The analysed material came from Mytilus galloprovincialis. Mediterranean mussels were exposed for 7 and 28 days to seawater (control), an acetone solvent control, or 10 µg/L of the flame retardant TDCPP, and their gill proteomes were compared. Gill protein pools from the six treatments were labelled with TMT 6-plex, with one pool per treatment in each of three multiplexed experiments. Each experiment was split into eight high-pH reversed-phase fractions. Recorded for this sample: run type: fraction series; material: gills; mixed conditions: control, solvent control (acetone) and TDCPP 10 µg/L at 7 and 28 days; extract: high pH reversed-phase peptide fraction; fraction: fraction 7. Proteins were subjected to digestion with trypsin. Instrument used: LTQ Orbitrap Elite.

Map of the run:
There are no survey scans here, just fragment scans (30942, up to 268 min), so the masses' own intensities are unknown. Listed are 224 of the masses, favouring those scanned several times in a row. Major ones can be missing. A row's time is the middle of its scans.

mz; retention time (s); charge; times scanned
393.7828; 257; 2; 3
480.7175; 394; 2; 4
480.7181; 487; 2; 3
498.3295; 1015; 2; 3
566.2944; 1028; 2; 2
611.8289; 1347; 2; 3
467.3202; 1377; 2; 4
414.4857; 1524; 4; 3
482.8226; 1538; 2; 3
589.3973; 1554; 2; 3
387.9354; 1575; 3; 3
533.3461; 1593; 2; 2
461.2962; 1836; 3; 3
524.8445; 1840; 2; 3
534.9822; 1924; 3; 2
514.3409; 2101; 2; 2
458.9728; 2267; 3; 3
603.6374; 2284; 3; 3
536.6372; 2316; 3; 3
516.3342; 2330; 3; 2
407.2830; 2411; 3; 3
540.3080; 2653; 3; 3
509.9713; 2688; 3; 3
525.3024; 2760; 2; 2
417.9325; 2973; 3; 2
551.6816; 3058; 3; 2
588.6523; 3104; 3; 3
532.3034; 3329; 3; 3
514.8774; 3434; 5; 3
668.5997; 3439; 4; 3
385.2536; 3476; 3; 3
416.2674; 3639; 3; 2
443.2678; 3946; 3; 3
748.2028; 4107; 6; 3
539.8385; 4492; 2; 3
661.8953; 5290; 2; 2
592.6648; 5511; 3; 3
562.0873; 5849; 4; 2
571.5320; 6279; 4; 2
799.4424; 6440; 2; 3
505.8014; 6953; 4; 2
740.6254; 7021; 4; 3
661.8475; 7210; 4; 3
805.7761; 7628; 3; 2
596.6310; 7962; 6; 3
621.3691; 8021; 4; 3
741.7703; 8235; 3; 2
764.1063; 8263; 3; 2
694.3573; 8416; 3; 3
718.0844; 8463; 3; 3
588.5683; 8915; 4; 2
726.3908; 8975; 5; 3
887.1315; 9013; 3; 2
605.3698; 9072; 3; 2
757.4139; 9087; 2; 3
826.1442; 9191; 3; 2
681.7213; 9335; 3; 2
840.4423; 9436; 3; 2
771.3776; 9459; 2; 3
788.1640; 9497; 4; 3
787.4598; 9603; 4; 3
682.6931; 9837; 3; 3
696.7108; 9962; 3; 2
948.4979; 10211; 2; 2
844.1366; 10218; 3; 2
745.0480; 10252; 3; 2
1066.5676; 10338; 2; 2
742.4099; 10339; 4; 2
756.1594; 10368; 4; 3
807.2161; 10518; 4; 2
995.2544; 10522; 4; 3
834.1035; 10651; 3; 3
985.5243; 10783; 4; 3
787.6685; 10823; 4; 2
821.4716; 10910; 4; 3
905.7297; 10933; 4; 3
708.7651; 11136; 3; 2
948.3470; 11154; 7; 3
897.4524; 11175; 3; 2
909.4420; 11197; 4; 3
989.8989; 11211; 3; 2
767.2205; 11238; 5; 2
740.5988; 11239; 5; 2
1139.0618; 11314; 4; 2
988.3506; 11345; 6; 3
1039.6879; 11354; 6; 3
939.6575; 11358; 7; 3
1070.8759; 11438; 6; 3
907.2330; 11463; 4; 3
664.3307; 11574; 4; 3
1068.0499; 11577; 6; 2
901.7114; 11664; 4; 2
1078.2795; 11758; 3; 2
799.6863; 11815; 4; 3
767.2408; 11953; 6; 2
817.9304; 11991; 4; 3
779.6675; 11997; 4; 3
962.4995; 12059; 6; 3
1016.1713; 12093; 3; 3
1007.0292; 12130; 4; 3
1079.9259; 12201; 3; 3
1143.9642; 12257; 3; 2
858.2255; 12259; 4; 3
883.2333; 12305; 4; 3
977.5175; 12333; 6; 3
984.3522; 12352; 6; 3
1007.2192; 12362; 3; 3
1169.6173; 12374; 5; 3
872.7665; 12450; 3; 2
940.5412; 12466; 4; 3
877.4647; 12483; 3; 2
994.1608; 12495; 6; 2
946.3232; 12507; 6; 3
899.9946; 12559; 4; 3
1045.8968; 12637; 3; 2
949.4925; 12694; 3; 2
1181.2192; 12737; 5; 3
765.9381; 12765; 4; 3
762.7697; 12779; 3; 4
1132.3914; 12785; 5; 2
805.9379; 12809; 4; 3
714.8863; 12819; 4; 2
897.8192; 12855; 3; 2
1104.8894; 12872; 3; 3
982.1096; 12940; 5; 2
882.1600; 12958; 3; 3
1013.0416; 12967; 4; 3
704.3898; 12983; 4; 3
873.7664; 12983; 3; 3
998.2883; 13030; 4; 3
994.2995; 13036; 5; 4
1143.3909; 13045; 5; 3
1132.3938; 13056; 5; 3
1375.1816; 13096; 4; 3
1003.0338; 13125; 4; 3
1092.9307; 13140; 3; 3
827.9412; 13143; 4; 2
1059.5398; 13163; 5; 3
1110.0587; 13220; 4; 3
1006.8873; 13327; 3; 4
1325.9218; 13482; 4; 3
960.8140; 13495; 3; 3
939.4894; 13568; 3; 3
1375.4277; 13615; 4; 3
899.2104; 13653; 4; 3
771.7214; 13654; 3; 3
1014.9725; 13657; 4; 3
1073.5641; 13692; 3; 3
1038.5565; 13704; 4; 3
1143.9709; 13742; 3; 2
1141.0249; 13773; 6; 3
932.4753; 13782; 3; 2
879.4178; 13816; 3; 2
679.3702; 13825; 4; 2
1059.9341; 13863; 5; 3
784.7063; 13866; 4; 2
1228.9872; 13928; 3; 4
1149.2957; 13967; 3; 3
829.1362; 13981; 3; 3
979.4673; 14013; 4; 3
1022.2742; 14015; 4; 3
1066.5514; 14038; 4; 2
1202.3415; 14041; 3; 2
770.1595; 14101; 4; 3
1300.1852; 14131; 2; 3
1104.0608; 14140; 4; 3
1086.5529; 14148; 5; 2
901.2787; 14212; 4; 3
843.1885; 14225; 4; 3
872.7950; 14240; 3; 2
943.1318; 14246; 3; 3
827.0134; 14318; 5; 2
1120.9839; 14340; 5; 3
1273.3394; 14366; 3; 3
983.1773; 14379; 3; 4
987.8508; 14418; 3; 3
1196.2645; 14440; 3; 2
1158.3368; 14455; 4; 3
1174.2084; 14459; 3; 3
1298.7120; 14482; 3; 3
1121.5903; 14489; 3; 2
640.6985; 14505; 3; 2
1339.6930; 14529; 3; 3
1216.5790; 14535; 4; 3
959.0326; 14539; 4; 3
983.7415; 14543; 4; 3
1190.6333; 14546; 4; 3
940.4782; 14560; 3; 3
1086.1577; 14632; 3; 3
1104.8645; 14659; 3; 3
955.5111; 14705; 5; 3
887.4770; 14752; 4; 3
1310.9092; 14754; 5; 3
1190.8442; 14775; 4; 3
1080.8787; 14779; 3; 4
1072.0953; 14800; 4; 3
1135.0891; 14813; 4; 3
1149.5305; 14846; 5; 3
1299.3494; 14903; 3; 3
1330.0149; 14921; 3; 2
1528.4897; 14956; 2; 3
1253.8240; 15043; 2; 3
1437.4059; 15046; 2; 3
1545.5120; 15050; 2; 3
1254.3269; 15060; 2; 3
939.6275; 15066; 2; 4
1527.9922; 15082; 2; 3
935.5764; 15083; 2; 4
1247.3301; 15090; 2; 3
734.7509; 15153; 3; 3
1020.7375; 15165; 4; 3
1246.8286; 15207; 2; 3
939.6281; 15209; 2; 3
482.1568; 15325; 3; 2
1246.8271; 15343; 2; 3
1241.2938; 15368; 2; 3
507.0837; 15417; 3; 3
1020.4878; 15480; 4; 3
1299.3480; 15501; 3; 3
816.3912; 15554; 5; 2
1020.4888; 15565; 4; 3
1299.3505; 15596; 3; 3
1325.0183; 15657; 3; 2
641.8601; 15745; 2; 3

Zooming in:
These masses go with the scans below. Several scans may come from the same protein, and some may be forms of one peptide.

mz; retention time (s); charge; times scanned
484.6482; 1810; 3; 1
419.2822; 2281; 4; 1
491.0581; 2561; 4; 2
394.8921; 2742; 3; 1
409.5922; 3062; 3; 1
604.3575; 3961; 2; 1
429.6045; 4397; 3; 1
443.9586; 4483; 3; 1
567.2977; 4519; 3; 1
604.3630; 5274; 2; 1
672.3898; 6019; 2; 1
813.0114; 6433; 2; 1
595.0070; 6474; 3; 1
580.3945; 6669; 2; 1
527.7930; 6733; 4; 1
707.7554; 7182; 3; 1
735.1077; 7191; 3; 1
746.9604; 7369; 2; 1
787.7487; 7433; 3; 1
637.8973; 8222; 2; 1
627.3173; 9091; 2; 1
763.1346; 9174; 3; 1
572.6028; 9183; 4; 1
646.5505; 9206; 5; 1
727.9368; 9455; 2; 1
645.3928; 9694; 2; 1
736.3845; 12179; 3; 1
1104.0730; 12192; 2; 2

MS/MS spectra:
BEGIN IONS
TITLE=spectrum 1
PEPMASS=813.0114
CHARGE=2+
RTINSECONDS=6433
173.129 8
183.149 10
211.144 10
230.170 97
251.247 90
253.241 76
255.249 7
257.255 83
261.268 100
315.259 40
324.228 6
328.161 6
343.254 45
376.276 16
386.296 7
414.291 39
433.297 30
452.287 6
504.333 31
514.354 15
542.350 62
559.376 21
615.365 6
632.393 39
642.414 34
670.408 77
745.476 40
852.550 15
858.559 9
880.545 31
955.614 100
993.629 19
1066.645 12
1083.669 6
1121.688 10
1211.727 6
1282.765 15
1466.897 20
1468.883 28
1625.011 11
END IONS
ID: (tmt)-LTSLHVIQAGK(tmt), 55%; else (tmt)-LTSLHIVQAGK(tmt), 20%
Peak identities, assuming the first:
230.170 → intact tag
315.259 → a1
343.254 → b1
376.276 → y1
433.297 → y2
504.333 → y3
615.365 → y4-NH3
632.393 → y4
745.476 → y5
852.550 → a6
880.545 → b6
993.629 → b7
1121.688 → b8
1282.765 → y10
1625.011 → precursor

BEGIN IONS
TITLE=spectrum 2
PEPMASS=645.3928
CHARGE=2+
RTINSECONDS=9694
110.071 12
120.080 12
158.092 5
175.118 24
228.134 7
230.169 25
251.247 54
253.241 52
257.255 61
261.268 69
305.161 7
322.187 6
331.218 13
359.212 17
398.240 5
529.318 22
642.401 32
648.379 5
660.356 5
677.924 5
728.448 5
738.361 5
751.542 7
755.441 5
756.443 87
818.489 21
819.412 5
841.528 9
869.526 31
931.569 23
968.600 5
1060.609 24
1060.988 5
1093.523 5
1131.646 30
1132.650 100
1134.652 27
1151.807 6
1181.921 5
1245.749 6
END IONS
ID: (tmt)-ELGLNIVFR, 99%
Source protein: Cellular retinoic acid-binding protein 2 (MGAL_10B058514, A0A8B6GYX2)
Peak identities:
120.080 → immonium F
158.092 → y1-NH3
175.118 → y1
230.169 → intact tag
305.161 → y2-NH3
322.187 → y2
331.218 → a1
359.212 → b1
398.240 → internal LGLN
529.318 → b3
642.401 → b4
648.379 → y5
728.448 → a5
756.443 → b5
818.489 → y7
841.528 → a6
869.526 → b6
931.569 → y8
968.600 → b7

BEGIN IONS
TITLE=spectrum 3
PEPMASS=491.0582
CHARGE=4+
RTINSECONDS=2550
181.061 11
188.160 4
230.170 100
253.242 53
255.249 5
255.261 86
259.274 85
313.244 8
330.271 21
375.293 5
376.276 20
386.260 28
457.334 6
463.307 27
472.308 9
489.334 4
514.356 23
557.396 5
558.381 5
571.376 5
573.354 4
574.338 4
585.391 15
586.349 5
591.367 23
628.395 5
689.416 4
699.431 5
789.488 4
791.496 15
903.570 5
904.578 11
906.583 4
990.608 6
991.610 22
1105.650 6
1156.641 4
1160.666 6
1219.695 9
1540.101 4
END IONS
ID: AGVK(tmt)NNSLK(tmt)QSK(tmt), 90%
Source protein: Histone H1/5 (MGAL_10B020906, A0A8B6HL96)
Peak identities:
230.170 → intact tag
376.276 → y1
463.307 → y2
557.396 → a4
573.354 → y3-H2O
574.338 → y3-NH3
585.391 → b4
591.367 → y3
699.431 → b5

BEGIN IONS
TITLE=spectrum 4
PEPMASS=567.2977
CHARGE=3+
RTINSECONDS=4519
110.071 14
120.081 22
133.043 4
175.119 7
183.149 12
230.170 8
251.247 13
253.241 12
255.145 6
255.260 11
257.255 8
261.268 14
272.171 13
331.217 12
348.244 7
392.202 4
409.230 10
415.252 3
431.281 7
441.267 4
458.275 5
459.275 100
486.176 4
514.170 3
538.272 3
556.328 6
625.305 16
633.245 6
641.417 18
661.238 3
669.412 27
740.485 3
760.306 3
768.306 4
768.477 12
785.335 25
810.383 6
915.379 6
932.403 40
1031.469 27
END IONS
ID: (tmt)-TQPIVFC(cam)SEHPR, 99%
Source protein: Uncharacterized protein (MGAL_10B092279A, A0A8B6EYB0)
Peak identities:
110.071 → immonium H
120.081 → immonium F
133.043 → immonium C(cam)
175.119 → y1
230.170 → intact tag
255.145 → y2-NH3
272.171 → y2
331.217 → b1
392.202 → y3-NH3
409.230 → y3
431.281 → a2
441.267 → b2-H2O
459.275 → b2
514.170 → internal C(cam)SEH
538.272 → y4
556.328 → b3
625.305 → y5
641.417 → a4
669.412 → b4
740.485 → a5
768.306 → y6-NH3
768.477 → b5
785.335 → y6
915.379 → y7-NH3
932.403 → y7
1031.469 → y8

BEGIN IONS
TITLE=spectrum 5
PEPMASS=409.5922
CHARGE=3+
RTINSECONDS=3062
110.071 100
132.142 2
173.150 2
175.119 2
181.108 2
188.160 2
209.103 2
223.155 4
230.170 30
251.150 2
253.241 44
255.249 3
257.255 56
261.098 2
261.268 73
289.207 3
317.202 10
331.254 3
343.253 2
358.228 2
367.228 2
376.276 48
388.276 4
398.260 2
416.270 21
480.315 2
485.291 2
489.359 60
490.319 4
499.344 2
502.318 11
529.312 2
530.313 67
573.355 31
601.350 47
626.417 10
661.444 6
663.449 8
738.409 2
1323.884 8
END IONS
ID: (tmt)-SVNAHLK(tmt), 99%
Source protein: Histone H1/5 (MGAL_10B020906, A0A8B6HL96)
Peak identities:
110.071 → immonium H
181.108 → internal AH-CO
209.103 → internal AH
223.155 → internal HL-CO
230.170 → intact tag
251.150 → internal HL
289.207 → a1
317.202 → b1
376.276 → y1
388.276 → a2
398.260 → b2-H2O
416.270 → b2
489.359 → y2
502.318 → a3
530.313 → b3
573.355 → a4
601.350 → b4
626.417 → y3
738.409 → b5

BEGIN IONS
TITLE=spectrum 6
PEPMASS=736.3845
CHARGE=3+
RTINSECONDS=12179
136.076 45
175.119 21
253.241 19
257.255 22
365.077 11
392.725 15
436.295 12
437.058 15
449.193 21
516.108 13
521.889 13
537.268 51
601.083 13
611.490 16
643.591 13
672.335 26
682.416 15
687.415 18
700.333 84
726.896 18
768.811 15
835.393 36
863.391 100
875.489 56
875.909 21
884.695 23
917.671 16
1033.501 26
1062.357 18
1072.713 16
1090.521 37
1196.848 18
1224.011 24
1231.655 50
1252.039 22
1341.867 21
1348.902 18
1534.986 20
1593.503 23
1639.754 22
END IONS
ID: (tmt)-FC(cam)YYIGGLETSATNILR, 99%
Source protein: Mesencephalic astrocyte-derived neurotrophic factor homolog (MGAL_10B080209, A0A8B6DAP3)
Peak identities:
136.076 → immonium Y
175.119 → y1
537.268 → b2
672.335 → a3
687.415 → y6
700.333 → b3
863.391 → b4
875.489 → y8
1033.501 → b6
1090.521 → b7
1231.655 → y12

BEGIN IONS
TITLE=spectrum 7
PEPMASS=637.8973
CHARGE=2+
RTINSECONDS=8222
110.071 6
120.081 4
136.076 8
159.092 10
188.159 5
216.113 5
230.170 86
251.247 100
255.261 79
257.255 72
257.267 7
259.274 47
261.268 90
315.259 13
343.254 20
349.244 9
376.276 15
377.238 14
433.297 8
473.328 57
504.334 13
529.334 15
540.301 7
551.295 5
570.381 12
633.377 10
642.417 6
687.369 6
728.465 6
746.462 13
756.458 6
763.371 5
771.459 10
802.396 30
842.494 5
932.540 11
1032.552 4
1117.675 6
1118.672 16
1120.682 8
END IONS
ID: (tmt)-LWLEAGK(tmt), 99%
Source protein: Uncharacterized protein (MGAL_10B041722, A0A8B6D713)
Peak identities:
159.092 → immonium W
230.170 → intact tag
315.259 → a1
343.254 → b1
376.276 → y1
433.297 → y2
504.334 → y3
529.334 → b2
633.377 → y4
642.417 → b3
746.462 → y5
771.459 → b4
842.494 → b5
932.540 → y6

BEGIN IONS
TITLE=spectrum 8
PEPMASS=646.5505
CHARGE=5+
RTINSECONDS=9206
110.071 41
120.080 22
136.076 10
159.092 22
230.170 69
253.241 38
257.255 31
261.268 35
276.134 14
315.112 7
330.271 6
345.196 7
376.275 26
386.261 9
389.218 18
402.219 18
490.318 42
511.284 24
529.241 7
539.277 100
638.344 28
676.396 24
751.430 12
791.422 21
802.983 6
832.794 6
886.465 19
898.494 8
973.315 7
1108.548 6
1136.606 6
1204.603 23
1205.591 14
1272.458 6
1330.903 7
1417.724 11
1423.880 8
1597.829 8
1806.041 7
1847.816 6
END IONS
ID: (tmt)-DGHVIFQLYDHIK(tmt)PGC(cam)VDWNK(tmt), 99%
Source protein: Plastin-3 (MGAL_10B016256, A0A8B6C763)
Peak identities:
110.071 → immonium H
120.080 → immonium F
136.076 → immonium Y
159.092 → immonium W
230.170 → intact tag
276.134 → internal FQ
315.112 → internal PGC(cam)
345.196 → b1
376.275 → y1
389.218 → internal IFQ
402.219 → b2
490.318 → y2
511.284 → a3
529.241 → internal LYDH
539.277 → b3
638.344 → b4
676.396 → y3
751.430 → b5
791.422 → y4
898.494 → b6
1204.603 → y8
1417.724 → b10

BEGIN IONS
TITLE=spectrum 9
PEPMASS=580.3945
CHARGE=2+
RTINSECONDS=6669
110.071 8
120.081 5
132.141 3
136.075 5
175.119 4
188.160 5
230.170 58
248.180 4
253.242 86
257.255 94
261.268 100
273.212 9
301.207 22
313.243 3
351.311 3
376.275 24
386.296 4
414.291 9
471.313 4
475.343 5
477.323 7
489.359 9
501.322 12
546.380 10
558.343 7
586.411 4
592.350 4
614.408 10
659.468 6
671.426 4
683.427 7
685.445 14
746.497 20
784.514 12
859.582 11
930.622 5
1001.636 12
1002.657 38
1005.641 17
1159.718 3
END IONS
ID: unknown

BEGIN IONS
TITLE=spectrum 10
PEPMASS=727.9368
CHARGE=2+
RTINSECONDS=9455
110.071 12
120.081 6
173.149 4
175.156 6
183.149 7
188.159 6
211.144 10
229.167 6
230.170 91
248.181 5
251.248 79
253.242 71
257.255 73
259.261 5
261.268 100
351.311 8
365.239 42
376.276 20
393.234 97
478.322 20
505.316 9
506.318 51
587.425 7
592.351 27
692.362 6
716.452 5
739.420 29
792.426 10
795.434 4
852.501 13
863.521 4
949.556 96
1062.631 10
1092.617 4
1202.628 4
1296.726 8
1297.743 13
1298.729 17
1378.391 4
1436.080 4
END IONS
ID: (tmt)-YIPLFSEK(tmt), 99%
Source protein: Neurabin (MGAL_10B001781, A0A8B6DH68)
Peak identities:
120.081 → immonium F
183.149 → internal IP-CO
211.144 → internal IP
230.170 → intact tag
365.239 → a1
376.276 → y1
393.234 → b1
478.322 → a2
505.316 → y2
506.318 → b2
592.351 → y3
716.452 → b4
739.420 → y4
852.501 → y5
863.521 → b5
949.556 → y6
1062.631 → y7

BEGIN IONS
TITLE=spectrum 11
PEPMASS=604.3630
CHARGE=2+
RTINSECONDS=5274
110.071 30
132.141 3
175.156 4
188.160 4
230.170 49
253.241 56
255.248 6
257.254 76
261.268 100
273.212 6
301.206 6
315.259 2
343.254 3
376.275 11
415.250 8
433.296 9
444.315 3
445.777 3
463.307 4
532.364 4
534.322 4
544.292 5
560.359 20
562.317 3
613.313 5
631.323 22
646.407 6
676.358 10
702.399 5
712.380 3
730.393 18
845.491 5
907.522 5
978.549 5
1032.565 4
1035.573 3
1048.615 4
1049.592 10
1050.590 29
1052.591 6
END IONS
ID: (tmt)-ANFNVGK(tmt), 90%
Source protein: Histone H1/5 (MGAL_10B020906, A0A8B6HL96)
Peak identities:
230.170 → intact tag
273.212 → a1
301.206 → b1
376.275 → y1
415.250 → b2
433.296 → y2
532.364 → y3
534.322 → a3
562.317 → b3
646.407 → y4
676.358 → b4
907.522 → y6

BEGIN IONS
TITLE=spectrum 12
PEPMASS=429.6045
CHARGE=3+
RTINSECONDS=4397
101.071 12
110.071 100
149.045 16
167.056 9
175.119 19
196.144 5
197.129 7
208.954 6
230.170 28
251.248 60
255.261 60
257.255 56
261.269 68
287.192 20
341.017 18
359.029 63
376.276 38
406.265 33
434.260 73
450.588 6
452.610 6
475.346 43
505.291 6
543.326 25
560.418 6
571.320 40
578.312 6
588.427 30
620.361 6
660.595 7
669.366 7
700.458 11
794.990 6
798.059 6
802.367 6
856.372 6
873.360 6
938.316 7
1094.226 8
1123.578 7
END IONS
ID: (tmt)-GFHQLVK(tmt), 99%
Source protein: Uncharacterized protein (MGAL_10B020840, A0A8B6FGP2)
Peak identities:
101.071 → immonium Q
110.071 → immonium H
230.170 → intact tag
287.192 → b1
376.276 → y1
406.265 → a2
434.260 → b2
475.346 → y2
543.326 → a3
571.320 → b3
588.427 → y3

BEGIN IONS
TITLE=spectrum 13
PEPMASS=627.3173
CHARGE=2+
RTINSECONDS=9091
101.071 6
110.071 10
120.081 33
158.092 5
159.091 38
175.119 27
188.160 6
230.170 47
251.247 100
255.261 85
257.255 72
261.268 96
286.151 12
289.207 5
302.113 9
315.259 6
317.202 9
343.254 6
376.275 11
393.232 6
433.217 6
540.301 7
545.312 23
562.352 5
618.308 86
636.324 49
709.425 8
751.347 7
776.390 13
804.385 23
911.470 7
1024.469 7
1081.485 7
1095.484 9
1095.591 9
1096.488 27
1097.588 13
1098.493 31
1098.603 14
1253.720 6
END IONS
ID: (tmt)-SWDWFQR, 99%
Source protein: Uncharacterized protein (MGAL_10B092279A, A0A8B6EYB0)
Peak identities:
101.071 → immonium Q
120.081 → immonium F
158.092 → y1-NH3
159.091 → immonium W
175.119 → y1
230.170 → intact tag
286.151 → y2-NH3
289.207 → a1
317.202 → b1
433.217 → y3-NH3
618.308 → b3
636.324 → y4
751.347 → y5
776.390 → a4
804.385 → b4

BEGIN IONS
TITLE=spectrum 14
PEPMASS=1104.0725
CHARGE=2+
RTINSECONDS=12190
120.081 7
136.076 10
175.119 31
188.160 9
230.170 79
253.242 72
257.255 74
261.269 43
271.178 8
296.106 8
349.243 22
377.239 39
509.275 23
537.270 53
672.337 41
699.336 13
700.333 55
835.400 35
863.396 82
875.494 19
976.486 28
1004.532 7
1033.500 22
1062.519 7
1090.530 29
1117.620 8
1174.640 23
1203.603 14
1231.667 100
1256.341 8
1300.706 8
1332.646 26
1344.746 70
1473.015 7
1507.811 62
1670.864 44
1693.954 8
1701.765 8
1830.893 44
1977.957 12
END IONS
The same neutral mass as scan 6, at another charge and at about the same time. The peaks in common include scan 6's b2, b3, b4, b6, b7, y1, y8 and y12.
ID: (tmt)-FC(cam)YYIGGLETSATNILR, 99%
Source protein: Mesencephalic astrocyte-derived neurotrophic factor homolog (MGAL_10B080209, A0A8B6DAP3)
Peak identities:
120.081 → immonium F
136.076 → immonium Y
175.119 → y1
230.170 → intact tag
271.178 → y2-NH3
349.243 → a1
377.239 → b1
509.275 → a2
537.270 → b2
672.337 → a3
700.333 → b3
835.400 → a4
863.396 → b4
875.494 → y8
976.486 → b5
1004.532 → y9
1033.500 → b6
1090.530 → b7
1117.620 → y10
1174.640 → y11
1203.603 → b8
1231.667 → y12
1332.646 → b9
1344.746 → y13
1507.811 → y14
1670.864 → y15
1830.893 → y16

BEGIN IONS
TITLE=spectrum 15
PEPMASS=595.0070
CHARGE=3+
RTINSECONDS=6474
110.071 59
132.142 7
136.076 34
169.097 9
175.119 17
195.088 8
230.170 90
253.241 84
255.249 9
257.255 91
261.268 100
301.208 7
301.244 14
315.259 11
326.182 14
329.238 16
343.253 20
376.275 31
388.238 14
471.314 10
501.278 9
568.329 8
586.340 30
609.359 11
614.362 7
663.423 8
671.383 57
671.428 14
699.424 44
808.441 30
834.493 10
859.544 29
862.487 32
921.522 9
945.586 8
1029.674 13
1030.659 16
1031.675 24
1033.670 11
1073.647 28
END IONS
ID: (tmt)-GTPTLYIHGLSAPAR, 99%
Source protein: Glutathione S-transferase (MGAL_10B047870, A0A8B6H6E0)
Peak identities:
110.071 → immonium H
136.076 → immonium Y
175.119 → y1
230.170 → intact tag
326.182 → y3-NH3
388.238 → b2
501.278 → y5
568.329 → b4-H2O
586.340 → b4
614.362 → y6
671.383 → y7
671.428 → a5
699.424 → b5
808.441 → y8
834.493 → a6
862.487 → b6
921.522 → y9

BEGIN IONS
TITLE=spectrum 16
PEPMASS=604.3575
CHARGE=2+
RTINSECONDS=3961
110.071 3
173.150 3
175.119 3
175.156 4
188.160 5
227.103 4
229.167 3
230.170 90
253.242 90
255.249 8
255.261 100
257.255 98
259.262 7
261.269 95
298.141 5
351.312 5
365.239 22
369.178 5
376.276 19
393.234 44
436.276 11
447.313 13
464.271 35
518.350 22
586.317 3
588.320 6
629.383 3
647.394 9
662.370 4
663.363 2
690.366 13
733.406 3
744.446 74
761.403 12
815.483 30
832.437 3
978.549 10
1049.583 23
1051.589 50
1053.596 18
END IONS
ID: (tmt)-YAPEAAK(tmt), 99%
Source protein: Mesencephalic astrocyte-derived neurotrophic factor homolog (MGAL_10B080209, A0A8B6DAP3)
Peak identities:
230.170 → intact tag
298.141 → internal APE
365.239 → a1
369.178 → internal APEA
376.276 → y1
393.234 → b1
436.276 → a2
447.313 → y2
464.271 → b2
518.350 → y3
629.383 → y4-H2O
647.394 → y4
662.370 → a4
690.366 → b4
733.406 → a5
744.446 → y5
761.403 → b5
815.483 → y6
832.437 → b6

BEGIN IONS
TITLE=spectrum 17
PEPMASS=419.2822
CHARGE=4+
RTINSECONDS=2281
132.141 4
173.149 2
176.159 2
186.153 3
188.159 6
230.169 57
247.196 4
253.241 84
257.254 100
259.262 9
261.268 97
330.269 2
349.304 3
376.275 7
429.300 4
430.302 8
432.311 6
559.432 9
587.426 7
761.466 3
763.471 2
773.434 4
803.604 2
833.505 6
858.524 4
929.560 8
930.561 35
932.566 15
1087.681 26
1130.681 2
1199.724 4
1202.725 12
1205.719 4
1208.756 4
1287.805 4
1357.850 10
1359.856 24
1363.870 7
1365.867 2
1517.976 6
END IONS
ID: (tmt)-K(tmt)PAGEK(tmt)K(tmt), 90%
Source protein: Histone H1/5 (MGAL_10B020906, A0A8B6HL96)
Peak identities:
230.169 → intact tag
376.275 → y1
559.432 → a1
587.426 → b1
1087.681 → y6

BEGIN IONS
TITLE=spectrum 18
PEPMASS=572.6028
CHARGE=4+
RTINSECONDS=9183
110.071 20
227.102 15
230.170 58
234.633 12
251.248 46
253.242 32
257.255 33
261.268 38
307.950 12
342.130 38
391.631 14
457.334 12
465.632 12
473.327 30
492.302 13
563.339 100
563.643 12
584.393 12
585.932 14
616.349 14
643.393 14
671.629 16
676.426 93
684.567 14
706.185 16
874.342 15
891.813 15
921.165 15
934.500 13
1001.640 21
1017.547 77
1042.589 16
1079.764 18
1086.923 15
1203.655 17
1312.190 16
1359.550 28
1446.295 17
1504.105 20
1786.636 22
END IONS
ID: (tmt)-VYALPEDIVEVK(tmt)PK(tmt), 90%
Source protein: Plastin-3 (MGAL_10B016256, A0A8B6C763)
Peak identities:
230.170 → intact tag
342.130 → internal PED
473.327 → y2
492.302 → b2
563.339 → b3
676.426 → b4
1017.547 → b7

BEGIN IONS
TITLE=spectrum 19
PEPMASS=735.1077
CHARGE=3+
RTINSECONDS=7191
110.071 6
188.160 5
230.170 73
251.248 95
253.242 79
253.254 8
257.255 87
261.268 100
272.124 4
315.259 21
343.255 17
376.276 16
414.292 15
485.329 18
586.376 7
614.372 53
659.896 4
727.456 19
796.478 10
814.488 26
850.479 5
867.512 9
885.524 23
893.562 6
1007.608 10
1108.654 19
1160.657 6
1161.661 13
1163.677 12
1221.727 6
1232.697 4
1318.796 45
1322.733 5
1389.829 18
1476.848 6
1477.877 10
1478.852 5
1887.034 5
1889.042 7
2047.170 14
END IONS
ID: not identified

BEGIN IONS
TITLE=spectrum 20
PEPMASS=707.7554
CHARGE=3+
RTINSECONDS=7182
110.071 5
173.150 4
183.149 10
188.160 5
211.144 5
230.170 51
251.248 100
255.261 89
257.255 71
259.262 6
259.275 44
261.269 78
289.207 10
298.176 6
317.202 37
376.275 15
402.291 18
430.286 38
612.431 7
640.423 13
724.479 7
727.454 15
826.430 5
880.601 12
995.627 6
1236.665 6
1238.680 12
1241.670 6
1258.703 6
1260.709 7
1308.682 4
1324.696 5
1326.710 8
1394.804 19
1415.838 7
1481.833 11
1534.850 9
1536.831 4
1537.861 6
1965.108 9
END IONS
ID: (tmt)-SLPISPNTSDFK(tmt)K(tmt), 99%
Source protein: Uncharacterized protein (MGAL_10B092279A, A0A8B6EYB0)
Peak identities:
230.170 → intact tag
289.207 → a1
298.176 → internal PIS
317.202 → b1
376.275 → y1
402.291 → a2
430.286 → b2
612.431 → a4
640.423 → b4
727.454 → b5
880.601 → y3
995.627 → y4
1394.804 → y8
1481.833 → y9

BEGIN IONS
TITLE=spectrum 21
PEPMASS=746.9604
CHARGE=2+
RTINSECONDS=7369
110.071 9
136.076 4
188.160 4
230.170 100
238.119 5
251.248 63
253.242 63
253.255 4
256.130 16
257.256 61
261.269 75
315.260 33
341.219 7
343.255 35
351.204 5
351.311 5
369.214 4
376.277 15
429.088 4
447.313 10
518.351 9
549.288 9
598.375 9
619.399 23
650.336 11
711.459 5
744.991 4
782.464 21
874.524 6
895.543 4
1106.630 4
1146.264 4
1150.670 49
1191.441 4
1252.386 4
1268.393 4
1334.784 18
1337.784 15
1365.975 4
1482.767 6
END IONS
ID: (tmt)-LPGTIYTAAK(tmt), 99%
Source protein: Hydroxysteroid dehydrogenase-like protein 2 (MGAL_10B011465, A0A8B6BVE0)
Peak identities:
136.076 → immonium Y
230.170 → intact tag
238.119 → internal PGT-H2O
256.130 → internal PGT
315.260 → a1
343.255 → b1
369.214 → internal PGTI
376.277 → y1
447.313 → y2
518.351 → y3
598.375 → b4
619.399 → y4
711.459 → b5
782.464 → y5
874.524 → b6
895.543 → y6
1150.670 → y9

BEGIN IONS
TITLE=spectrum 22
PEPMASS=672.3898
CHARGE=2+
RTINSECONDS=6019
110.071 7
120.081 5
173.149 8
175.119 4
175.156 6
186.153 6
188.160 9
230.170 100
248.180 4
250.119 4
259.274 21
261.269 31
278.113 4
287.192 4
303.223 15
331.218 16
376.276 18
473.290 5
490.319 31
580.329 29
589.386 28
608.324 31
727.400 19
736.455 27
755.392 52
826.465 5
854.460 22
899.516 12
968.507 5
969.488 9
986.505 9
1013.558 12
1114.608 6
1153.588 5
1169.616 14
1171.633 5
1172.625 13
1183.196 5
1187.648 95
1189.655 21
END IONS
ID: (tmt)-SSGFFVNK(tmt), 95%
Source protein: RNase H type-1 domain-containing protein (MGAL_10B088206, A0A8B6GFK1)
Peak identities:
120.081 → immonium F
230.170 → intact tag
376.276 → y1
473.290 → y2-NH3
490.319 → y2
580.329 → a4
589.386 → y3
608.324 → b4
727.400 → a5
736.455 → y4
755.392 → b5
826.465 → a6
854.460 → b6
968.507 → b7

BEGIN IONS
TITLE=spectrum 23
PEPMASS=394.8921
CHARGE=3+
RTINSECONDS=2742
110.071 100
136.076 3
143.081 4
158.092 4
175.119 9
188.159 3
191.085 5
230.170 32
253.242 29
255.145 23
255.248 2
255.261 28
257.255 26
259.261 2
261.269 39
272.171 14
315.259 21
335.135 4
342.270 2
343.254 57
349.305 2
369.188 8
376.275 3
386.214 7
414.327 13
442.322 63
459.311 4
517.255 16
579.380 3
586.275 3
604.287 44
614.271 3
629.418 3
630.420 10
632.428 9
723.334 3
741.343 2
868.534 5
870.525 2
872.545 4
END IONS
ID: (tmt)-LVHSMNPR, 99%
Source protein: Uncharacterized protein (MGAL_10B020840, A0A8B6FGP2)
Peak identities:
110.071 → immonium H
158.092 → y1-NH3
175.119 → y1
230.170 → intact tag
255.145 → y2-NH3
272.171 → y2
315.259 → a1
343.254 → b1
369.188 → y3-NH3
386.214 → y3
414.327 → a2
442.322 → b2
517.255 → y4
579.380 → b3
586.275 → y5-H2O
604.287 → y5
723.334 → y6-H2O
741.343 → y6

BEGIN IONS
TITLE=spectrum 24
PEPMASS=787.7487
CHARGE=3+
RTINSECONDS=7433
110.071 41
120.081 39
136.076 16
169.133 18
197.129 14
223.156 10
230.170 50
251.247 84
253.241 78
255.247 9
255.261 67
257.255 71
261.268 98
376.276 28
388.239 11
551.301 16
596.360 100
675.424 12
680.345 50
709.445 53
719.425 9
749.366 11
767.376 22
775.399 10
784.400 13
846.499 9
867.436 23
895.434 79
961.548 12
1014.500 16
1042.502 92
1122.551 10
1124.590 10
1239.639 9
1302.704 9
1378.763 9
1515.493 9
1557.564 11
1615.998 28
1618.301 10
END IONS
ID: (tmt)-SAYESQFPVYNHIGYK(tmt), 99%
Source protein: Uncharacterized protein (MGAL_10B020840, A0A8B6FGP2)
Peak identities:
110.071 → immonium H
120.081 → immonium F
136.076 → immonium Y
169.133 → internal PV-CO
197.129 → internal PV
230.170 → intact tag
376.276 → y1
388.239 → b2
551.301 → b3
596.360 → y3
680.345 → b4
709.445 → y4
749.366 → b5-H2O
767.376 → b5
846.499 → y5
867.436 → a6
895.434 → b6
1014.500 → y15-NH3++
1042.502 → b7
1302.704 → y9-NH3

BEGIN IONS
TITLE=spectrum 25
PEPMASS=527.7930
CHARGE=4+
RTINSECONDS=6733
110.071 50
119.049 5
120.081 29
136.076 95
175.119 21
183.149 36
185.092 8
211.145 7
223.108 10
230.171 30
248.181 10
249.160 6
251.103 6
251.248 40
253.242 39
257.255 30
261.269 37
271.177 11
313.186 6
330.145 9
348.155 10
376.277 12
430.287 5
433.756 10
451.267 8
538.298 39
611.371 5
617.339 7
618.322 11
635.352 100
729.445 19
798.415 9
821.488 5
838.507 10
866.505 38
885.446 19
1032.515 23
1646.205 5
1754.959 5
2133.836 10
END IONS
ID: unassigned

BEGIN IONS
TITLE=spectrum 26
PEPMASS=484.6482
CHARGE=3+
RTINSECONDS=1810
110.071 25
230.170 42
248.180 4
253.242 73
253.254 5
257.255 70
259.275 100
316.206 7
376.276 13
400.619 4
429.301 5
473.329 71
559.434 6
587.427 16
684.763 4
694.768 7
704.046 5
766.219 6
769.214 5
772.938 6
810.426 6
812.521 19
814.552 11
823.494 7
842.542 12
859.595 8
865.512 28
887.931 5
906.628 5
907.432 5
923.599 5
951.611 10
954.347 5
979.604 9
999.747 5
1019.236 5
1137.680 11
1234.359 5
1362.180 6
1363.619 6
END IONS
ID: (tmt)-K(tmt)PSAHPK(tmt), 95%
Source protein: Histone H1/5 (MGAL_10B020906, A0A8B6HL96)
Peak identities:
110.071 → immonium H
230.170 → intact tag
376.276 → y1
473.329 → y2
559.434 → a1
587.427 → b1
814.552 → a4
842.542 → b4
865.512 → y6
951.611 → a5
979.604 → b5

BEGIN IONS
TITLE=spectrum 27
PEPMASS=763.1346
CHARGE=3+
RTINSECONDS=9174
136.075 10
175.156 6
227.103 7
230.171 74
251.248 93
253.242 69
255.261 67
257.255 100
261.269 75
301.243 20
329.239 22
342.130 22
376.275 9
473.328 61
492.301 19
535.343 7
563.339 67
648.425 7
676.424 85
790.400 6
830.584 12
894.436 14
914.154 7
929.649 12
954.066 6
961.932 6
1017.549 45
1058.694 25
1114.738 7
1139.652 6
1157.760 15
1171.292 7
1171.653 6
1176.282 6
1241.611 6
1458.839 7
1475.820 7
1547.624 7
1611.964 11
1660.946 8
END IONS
The same neutral mass as scan 18, in a different charge state and at about the same time. Shared peaks include scan 18's b2, b3, b4, b7 and y2.
ID: (tmt)-VYALPEDIVEVK(tmt)PK(tmt), 99%
Source protein: Plastin-3 (MGAL_10B016256, A0A8B6C763)
Peak identities:
136.075 → immonium Y
227.103 → internal PE
230.171 → intact tag
301.243 → a1
329.239 → b1
342.130 → internal PED
376.275 → y1
473.328 → y2
492.301 → b2
535.343 → a3
563.339 → b3
648.425 → a4
676.424 → b4
830.584 → y3
929.649 → y4
1017.549 → b7
1058.694 → y5
1157.760 → y6
1611.964 → y10

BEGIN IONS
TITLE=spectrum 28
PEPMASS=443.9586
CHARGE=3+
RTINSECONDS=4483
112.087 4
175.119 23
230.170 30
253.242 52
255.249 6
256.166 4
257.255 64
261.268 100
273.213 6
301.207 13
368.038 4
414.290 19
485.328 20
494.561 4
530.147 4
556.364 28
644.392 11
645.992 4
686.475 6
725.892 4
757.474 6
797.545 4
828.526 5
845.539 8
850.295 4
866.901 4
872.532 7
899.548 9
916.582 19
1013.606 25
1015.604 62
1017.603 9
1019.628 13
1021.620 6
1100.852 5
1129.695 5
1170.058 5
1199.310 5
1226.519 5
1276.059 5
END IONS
ID: (tmt)-AIAALK(tmt)ER, 98%
Source protein: Histone H1/5 (MGAL_10B020906, A0A8B6HL96)
Peak identities:
112.087 → immonium R-NH3
175.119 → y1
230.170 → intact tag
256.166 → internal IAA
273.213 → a1
301.207 → b1
414.290 → b2
485.328 → b3
556.364 → b4
644.392 → y3-NH3
757.474 → y4-NH3
845.539 → y5
899.548 → y6-NH3
916.582 → y6

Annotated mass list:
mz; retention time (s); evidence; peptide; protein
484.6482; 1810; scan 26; (tmt)-K(tmt)PSAHPK(tmt); Histone H1/5 (A0A8B6HL96)
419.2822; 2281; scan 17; (tmt)-K(tmt)PAGEK(tmt)K(tmt); Histone H1/5 (A0A8B6HL96)
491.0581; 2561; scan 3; AGVK(tmt)NNSLK(tmt)QSK(tmt); Histone H1/5 (A0A8B6HL96)
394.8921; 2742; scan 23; (tmt)-LVHSMNPR; Uncharacterized protein (A0A8B6FGP2)
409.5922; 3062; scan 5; (tmt)-SVNAHLK(tmt); Histone H1/5 (A0A8B6HL96)
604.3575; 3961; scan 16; (tmt)-YAPEAAK(tmt); Mesencephalic astrocyte-derived neurotrophic factor homolog (A0A8B6DAP3)
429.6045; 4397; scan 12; (tmt)-GFHQLVK(tmt); Uncharacterized protein (A0A8B6FGP2)
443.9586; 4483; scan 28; (tmt)-AIAALK(tmt)ER; Histone H1/5 (A0A8B6HL96)
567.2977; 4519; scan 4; (tmt)-TQPIVFC(cam)SEHPR; Uncharacterized protein (A0A8B6EYB0)
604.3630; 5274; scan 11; (tmt)-ANFNVGK(tmt); Histone H1/5 (A0A8B6HL96)
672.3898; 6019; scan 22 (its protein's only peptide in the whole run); (tmt)-SSGFFVNK(tmt); RNase H type-1 domain-containing protein (A0A8B6GFK1) (rests on one peptide)
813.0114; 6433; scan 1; (tmt)-LTSLHVIQAGK(tmt) (uncertain); -
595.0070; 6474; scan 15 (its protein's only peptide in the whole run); (tmt)-GTPTLYIHGLSAPAR; Glutathione S-transferase (A0A8B6H6E0) (rests on one peptide)
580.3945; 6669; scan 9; no label; -
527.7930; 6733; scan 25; no label; -
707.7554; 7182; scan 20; (tmt)-SLPISPNTSDFK(tmt)K(tmt); Uncharacterized protein (A0A8B6EYB0)
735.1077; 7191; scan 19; no label; -
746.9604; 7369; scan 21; (tmt)-LPGTIYTAAK(tmt); Hydroxysteroid dehydrogenase-like protein 2 (A0A8B6BVE0)
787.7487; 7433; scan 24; (tmt)-SAYESQFPVYNHIGYK(tmt); Uncharacterized protein (A0A8B6FGP2)
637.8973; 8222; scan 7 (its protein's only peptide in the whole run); (tmt)-LWLEAGK(tmt); Uncharacterized protein (A0A8B6D713) (rests on one peptide)
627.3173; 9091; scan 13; (tmt)-SWDWFQR; Uncharacterized protein (A0A8B6EYB0)
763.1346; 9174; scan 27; (tmt)-VYALPEDIVEVK(tmt)PK(tmt); Plastin-3 (A0A8B6C763)
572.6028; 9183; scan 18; (tmt)-VYALPEDIVEVK(tmt)PK(tmt); Plastin-3 (A0A8B6C763)
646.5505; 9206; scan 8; (tmt)-DGHVIFQLYDHIK(tmt)PGC(cam)VDWNK(tmt); Plastin-3 (A0A8B6C763)
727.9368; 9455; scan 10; (tmt)-YIPLFSEK(tmt); Neurabin (A0A8B6DH68)
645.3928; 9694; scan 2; (tmt)-ELGLNIVFR; Cellular retinoic acid-binding protein 2 (A0A8B6GYX2)
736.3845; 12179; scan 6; (tmt)-FC(cam)YYIGGLETSATNILR; Mesencephalic astrocyte-derived neurotrophic factor homolog (A0A8B6DAP3)
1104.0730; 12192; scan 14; (tmt)-FC(cam)YYIGGLETSATNILR; Mesencephalic astrocyte-derived neurotrophic factor homolog (A0A8B6DAP3)

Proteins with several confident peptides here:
- Scans 3, 5, 11, 17, 26 and 28: 6 peptides of Histone H1/5 (MGAL_10B020906, A0A8B6HL96). These scans cover residues 26-32, 40-47, 61-67, 71-77, 82-93 and 143-149 of its 192 residues.
- Scans 4, 13 and 20: 3 peptides of Uncharacterized protein (MGAL_10B092279A, A0A8B6EYB0). These scans cover residues 102-108, 115-126 and 209-221 of its 253 residues.
- Scans 6, 14 and 16: 2 peptides of Mesencephalic astrocyte-derived neurotrophic factor homolog (MGAL_10B080209, A0A8B6DAP3). These scans cover residues 72-88 and 171-177 of its 183 residues.
- Scans 8, 18 and 27: 2 peptides of Plastin-3 (MGAL_10B016256, A0A8B6C763). These scans cover residues 414-434 and 588-601 of its 623 residues.
- Scans 12, 23 and 24: 3 peptides of Uncharacterized protein (MGAL_10B020840, A0A8B6FGP2). These scans cover residues 166-172, 453-460 and 736-751 of its 820 residues.